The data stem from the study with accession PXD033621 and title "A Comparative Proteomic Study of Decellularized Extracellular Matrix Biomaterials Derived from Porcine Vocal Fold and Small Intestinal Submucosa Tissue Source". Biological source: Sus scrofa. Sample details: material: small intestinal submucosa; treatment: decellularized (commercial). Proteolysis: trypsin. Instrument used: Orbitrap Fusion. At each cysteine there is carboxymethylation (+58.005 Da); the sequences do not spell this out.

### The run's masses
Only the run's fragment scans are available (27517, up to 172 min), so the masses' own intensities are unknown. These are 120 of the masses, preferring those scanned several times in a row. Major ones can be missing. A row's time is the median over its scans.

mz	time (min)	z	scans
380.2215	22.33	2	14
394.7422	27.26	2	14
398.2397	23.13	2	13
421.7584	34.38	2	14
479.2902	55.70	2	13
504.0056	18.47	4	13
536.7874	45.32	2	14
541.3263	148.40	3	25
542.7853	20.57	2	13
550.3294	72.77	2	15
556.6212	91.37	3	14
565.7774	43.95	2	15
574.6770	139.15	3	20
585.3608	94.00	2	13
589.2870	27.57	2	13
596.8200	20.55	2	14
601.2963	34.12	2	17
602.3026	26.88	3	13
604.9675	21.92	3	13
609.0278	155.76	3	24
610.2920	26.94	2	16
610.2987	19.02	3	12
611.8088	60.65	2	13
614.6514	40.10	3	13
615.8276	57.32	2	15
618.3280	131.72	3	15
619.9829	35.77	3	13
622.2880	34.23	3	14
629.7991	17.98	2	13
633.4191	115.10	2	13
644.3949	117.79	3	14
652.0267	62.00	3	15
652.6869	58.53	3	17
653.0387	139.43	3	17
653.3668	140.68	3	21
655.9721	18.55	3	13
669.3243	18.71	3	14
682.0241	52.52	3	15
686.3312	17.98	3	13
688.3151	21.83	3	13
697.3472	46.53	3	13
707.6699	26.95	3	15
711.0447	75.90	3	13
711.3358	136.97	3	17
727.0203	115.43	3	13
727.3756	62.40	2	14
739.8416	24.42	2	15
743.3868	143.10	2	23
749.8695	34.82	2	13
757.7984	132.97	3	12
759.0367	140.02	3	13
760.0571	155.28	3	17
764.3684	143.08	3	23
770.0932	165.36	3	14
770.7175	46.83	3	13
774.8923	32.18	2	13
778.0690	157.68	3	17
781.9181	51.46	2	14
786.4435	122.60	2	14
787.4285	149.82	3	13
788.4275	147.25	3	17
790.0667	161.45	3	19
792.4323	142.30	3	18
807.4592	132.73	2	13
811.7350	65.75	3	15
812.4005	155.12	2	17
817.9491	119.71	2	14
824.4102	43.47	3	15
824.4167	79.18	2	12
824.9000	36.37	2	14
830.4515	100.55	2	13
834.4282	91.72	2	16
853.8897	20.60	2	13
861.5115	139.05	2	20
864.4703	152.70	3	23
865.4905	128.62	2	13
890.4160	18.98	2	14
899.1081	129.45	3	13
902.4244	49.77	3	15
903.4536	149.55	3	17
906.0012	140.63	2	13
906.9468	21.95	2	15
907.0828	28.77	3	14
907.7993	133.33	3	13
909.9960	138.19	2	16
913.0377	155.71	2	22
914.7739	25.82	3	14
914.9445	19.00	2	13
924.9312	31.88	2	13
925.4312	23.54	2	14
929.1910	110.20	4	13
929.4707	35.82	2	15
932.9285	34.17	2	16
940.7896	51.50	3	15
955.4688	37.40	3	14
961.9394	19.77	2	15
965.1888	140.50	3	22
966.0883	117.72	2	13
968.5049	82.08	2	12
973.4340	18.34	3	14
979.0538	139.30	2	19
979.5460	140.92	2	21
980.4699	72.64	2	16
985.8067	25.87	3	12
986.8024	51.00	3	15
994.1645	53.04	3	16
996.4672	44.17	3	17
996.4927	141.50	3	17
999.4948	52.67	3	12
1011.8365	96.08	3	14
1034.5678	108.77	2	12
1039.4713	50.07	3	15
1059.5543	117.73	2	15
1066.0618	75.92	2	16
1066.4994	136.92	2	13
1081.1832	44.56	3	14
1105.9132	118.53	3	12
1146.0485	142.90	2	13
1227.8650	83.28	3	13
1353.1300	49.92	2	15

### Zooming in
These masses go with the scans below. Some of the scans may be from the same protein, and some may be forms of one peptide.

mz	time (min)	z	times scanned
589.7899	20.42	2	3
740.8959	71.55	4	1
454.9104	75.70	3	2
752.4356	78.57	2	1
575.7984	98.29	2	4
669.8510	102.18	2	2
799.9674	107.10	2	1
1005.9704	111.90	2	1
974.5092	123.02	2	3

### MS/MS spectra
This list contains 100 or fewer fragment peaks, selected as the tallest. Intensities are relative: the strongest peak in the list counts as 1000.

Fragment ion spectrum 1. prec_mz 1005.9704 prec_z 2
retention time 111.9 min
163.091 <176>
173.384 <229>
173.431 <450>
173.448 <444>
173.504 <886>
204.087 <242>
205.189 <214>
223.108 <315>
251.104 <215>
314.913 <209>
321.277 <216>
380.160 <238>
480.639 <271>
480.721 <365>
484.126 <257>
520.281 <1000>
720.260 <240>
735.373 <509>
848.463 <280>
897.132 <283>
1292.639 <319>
Proposed peptide: SYFSSFTDDIISQPM(diox)LK (prob. 40%)
Protein: Mitochondrial import receptor subunit TOM70 (TOMM70, A0A4X1UUK9), if the peptide is right
Explained peaks:
520.281	y4
735.373	y6
848.463	y7
1292.639	y11
251.104	b2
380.160	b3-H2O
223.108	a2

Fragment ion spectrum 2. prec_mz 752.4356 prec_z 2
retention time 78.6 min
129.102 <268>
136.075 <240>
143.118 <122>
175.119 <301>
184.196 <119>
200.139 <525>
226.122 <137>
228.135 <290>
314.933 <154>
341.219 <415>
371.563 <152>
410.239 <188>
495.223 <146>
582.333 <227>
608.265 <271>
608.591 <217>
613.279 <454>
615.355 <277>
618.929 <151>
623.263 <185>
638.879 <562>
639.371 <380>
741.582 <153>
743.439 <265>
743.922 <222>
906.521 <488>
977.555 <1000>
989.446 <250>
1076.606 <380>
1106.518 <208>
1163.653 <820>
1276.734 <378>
Proposed peptide: NLLSVAYKNVVGAR (prob. 99%)
Protein: Tyrosine 3-monooxygenase/tryptophan 5-monooxygenase activation protein zeta (YWHAZ, A0A8D0K004)
Explained peaks:
175.119	y1
615.355	y6
743.439	y7
906.521	y8
977.555	y9
1076.606	y10
1163.653	y11
582.333	y11(2+)
1276.734	y12
638.879	y12(2+)
228.135	b2
341.219	b3
410.239	b4-H2O
200.139	a2
743.922	p-NH3(2+)
136.075	imm(Y)

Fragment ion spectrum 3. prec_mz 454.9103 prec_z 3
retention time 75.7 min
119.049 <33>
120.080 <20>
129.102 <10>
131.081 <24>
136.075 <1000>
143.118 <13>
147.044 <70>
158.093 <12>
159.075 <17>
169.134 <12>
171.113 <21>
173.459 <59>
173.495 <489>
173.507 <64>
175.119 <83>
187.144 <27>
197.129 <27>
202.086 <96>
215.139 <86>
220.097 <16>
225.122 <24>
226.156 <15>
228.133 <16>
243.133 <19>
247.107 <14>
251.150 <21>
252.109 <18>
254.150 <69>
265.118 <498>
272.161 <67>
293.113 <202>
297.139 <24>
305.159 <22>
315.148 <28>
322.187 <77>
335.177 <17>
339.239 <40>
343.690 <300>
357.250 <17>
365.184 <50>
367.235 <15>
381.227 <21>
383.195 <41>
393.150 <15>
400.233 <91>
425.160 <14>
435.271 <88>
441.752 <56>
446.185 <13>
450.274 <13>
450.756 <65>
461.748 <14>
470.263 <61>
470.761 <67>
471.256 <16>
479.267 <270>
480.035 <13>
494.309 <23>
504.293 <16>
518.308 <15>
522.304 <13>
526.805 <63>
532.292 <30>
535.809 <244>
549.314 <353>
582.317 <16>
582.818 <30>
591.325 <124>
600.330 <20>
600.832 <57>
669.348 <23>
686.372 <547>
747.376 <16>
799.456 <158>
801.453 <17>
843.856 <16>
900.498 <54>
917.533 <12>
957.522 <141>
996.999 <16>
Proposed peptide: YELGTIHNLFR (prob. 99%)
Protein: Serpin family D member 1 (SERPIND1, A0A8D0JJ69)
Explained peaks:
175.119	y1
322.187	y2
435.271	y3
549.314	y4
686.372	y5
343.690	y5(2+)
799.456	y6
400.233	y6(2+)
900.498	y7
450.756	y7(2+)
957.522	y8
479.267	y8(2+)
535.809	y9(2+)
600.330	y10(2+)
293.113	b2
158.093	y1-NH3
305.159	y2-NH3
532.292	y4-NH3
669.348	y5-NH3
335.177	y5-NH3(2+)
441.752	y7-H2O(2+)
470.263	y8-H2O(2+)
526.805	y9-H2O(2+)
591.325	y10-H2O(2+)
265.118	a2
131.081	internal-GT-CO
143.118	internal-LG-CO
159.075	internal-GT
171.113	internal-LG
187.144	internal-TI-CO
197.129	internal-TI-H2O
215.139	internal-TI
225.122	internal-EL-H2O
228.133	internal-NL
243.133	internal-EL
251.150	internal-IH
252.109	internal-HN
254.150	internal-LGT-H2O
272.161	internal-LGT
120.080	imm(F)
136.075	imm(Y)
470.761	y8-H2O(2+) 13C

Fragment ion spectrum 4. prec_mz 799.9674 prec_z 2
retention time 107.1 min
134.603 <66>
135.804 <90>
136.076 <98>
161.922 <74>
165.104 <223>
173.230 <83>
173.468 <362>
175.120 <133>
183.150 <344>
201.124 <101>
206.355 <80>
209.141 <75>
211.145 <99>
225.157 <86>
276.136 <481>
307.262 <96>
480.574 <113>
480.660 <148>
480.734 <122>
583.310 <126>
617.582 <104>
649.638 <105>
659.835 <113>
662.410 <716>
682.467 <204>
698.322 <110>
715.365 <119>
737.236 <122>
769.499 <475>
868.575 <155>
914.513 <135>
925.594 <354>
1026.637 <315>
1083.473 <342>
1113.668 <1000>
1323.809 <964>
Proposed peptide: FQPISTGVSPLALIR (prob. 99%)
Protein: Apolipoprotein B (APOB, A0A8D1DBA1)
Explained peaks:
175.120	y1
682.467	y6
769.499	y7
868.575	y8
925.594	y9
1026.637	y10
1113.668	y11
1323.809	y13
662.410	y13(2+)
276.136	b2
183.150	internal-PI-CO
201.124	internal-IS
211.145	internal-PI

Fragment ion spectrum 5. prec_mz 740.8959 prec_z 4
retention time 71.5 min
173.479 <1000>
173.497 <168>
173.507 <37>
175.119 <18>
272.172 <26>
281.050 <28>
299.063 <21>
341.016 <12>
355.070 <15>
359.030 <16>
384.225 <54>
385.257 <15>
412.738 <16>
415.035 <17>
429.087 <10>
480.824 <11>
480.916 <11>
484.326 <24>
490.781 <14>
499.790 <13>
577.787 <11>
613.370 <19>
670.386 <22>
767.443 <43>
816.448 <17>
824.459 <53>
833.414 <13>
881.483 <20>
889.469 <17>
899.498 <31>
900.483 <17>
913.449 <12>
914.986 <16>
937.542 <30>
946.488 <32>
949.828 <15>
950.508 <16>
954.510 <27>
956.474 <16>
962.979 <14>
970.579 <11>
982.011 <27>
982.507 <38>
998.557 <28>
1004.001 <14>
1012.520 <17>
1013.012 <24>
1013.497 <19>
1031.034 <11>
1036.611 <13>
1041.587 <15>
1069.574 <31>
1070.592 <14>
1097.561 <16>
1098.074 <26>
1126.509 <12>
Proposed peptide: LGTIRPSSSVANM(ox)NEIHTVLGPGEVLPR (prob. 99%)
Protein: Tubulointerstitial nephritis antigen-like isoform 1 (A0A480Z722)
Explained peaks:
175.119	y1
272.172	y2
385.257	y3
484.326	y4
613.370	y5
670.386	y6
767.443	y7
384.225	y7(2+)
824.459	y8
412.738	y8(2+)
937.542	y9
1036.611	y10
889.469	y16(2+)
946.488	y17(2+)
982.011	y18(2+)
949.828	y27(3+)
899.498	b9
998.557	b10
499.790	b10(2+)
962.979	b18(2+)
1012.520	b19(2+)
1097.561	b21(2+)
881.483	b9-H2O
490.781	b10-H2O(2+)
1004.001	b19-NH3(2+)
982.507	y18(2+) 13C

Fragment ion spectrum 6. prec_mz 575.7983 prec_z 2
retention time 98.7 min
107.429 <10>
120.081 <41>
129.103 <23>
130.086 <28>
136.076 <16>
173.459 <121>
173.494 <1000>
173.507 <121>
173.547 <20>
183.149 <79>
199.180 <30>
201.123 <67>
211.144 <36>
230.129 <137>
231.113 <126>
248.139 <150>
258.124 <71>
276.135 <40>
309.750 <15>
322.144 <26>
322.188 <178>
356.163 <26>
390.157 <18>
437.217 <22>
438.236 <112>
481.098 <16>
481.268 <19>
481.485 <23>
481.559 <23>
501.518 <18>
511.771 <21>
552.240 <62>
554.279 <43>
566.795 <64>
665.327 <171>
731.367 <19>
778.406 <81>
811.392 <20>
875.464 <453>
Proposed peptide: QFPILDDFR (prob. 99%)
Protein: Serpin family D member 1 (SERPIND1, A0A8D0JJ69)
Explained peaks:
322.188	y2
437.217	y3
552.240	y4
665.327	y5
778.406	y6
875.464	y7
438.236	y7(2+)
511.771	y8(2+)
276.135	b2
258.124	b2-H2O
356.163	b3-NH3
248.139	a2
566.795	p-H2O(2+)
183.149	internal-PI-CO
211.144	internal-PI
120.081	imm(F)

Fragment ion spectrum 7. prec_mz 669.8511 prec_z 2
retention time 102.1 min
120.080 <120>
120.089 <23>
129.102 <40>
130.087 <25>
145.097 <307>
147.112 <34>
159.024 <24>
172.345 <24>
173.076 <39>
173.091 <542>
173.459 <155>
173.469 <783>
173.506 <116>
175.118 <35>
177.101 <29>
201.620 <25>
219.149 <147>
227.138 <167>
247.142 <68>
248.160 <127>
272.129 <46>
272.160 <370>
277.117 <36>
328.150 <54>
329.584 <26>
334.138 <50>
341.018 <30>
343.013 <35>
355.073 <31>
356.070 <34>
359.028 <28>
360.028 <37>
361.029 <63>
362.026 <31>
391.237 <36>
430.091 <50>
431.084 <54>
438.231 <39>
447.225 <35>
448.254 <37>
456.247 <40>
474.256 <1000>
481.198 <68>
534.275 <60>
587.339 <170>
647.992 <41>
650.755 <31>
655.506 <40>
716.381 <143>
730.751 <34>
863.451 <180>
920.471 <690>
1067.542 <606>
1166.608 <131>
Proposed peptide: TAVFGFEIPETK (prob. 99%)
Protein: Major vault protein (MVP, A0A4X1TW99)
Explained peaks:
147.112	y1
248.160	y2
474.256	y4
587.339	y5
716.381	y6
863.451	y7
920.471	y8
1067.542	y9
534.275	y9(2+)
1166.608	y10
173.091	b2
272.160	b3
129.102	y1-H2O
130.087	y1-NH3
456.247	y4-H2O
145.097	a2
219.149	internal-VF-CO
247.142	internal-VF
277.117	internal-FE
328.150	internal-PET
334.138	internal-GFE
447.225	internal-GFEI
120.080	imm(F)

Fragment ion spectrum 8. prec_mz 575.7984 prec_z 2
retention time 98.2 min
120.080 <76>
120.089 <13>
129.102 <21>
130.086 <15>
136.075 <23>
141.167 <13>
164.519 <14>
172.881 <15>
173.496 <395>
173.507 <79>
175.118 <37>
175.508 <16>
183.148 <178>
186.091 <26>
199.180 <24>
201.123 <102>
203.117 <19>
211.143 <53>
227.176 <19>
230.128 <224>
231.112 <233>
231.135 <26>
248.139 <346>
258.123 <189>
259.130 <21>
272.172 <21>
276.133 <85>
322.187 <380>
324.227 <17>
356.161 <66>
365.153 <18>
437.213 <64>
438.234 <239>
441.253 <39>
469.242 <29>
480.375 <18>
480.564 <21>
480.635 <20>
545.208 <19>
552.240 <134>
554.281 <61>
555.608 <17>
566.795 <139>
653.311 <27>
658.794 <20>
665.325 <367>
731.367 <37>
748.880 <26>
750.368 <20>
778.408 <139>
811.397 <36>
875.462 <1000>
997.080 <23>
Same precursor as scan 6 and at about the same time. Shared peaks include scan 6's b2, y2, y3, y4, y5, y6, y7 and y7(2+).
Proposed peptide: QFPILDDFR (prob. 99%)
Protein: Serpin family D member 1 (SERPIND1, A0A8D0JJ69)
Explained peaks:
175.118	y1
322.187	y2
437.213	y3
552.240	y4
665.325	y5
778.408	y6
875.462	y7
438.234	y7(2+)
276.133	b2
258.123	b2-H2O
356.161	b3-NH3
469.242	b4-NH3
811.397	b7-H2O
248.139	a2
566.795	p-H2O(2+)
183.148	internal-PI-CO
199.180	internal-IL-CO
211.143	internal-PI
227.176	internal-IL
324.227	internal-PIL
554.281	internal-PILDD
120.080	imm(F)

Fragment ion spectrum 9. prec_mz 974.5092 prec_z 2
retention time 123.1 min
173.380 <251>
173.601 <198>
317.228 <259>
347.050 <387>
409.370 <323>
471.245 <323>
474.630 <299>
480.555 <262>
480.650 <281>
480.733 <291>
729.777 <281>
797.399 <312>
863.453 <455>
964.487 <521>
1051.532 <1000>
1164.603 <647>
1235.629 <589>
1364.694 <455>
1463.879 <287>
Proposed peptide: DLLELEALSTAVESTGTAK (prob. 90%)
Protein: Major vault protein (MVP, A0A4X1TW99)
Explained peaks:
863.453	y9
964.487	y10
1051.532	y11
1164.603	y12
1235.629	y13
1364.694	y14
471.245	b4

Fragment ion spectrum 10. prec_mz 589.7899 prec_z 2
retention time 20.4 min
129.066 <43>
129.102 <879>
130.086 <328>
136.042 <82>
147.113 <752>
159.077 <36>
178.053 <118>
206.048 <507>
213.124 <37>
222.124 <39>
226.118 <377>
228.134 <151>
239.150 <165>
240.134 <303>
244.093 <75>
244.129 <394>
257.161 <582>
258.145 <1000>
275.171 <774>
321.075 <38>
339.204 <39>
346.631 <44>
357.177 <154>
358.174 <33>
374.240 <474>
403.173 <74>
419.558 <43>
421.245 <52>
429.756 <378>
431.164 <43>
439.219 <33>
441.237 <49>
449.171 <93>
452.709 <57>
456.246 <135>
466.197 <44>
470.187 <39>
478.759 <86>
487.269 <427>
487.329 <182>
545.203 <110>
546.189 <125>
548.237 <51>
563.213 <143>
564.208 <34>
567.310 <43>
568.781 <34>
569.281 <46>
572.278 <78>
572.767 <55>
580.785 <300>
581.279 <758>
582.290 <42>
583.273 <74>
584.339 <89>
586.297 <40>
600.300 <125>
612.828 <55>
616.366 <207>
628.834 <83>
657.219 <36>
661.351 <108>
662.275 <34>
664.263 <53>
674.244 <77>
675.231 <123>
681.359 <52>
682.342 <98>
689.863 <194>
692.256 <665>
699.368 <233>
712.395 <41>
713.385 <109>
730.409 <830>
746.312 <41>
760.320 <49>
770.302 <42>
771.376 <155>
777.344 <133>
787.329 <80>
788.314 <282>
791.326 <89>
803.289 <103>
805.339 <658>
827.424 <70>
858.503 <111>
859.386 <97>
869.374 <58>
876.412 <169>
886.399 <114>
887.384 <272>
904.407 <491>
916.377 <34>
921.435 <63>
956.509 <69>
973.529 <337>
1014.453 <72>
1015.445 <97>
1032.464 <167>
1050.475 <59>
Proposed peptide: unassigned

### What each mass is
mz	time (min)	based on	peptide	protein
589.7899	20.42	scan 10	unassigned	-
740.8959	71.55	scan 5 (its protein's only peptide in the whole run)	LGTIRPSSSVANM(ox)NEIHTVLGPGEVLPR	Tubulointerstitial nephritis antigen-like isoform 1 (A0A480Z722) (rests on one peptide)
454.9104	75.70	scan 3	YELGTIHNLFR	SERPIND1
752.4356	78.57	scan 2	NLLSVAYKNVVGAR	YWHAZ
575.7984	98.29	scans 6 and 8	QFPILDDFR	SERPIND1
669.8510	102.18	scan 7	TAVFGFEIPETK	MVP
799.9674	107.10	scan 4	FQPISTGVSPLALIR	APOB
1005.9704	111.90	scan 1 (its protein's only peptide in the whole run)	SYFSSFTDDIISQPM(diox)LK (only a guess)	TOMM70, if the peptide is right (rests on one peptide)
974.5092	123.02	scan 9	DLLELEALSTAVESTGTAK	MVP

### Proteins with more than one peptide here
- Scans 3, 6 and 8: 2 peptides of Serpin family D member 1 (SERPIND1, A0A8D0JJ69). These scans cover residues 211-221 and 247-255 of its 517 residues.
- Scans 7 and 9: 2 peptides of Major vault protein (MVP, A0A4X1TW99). These scans cover residues 601-612 and 705-723 of its 900 residues.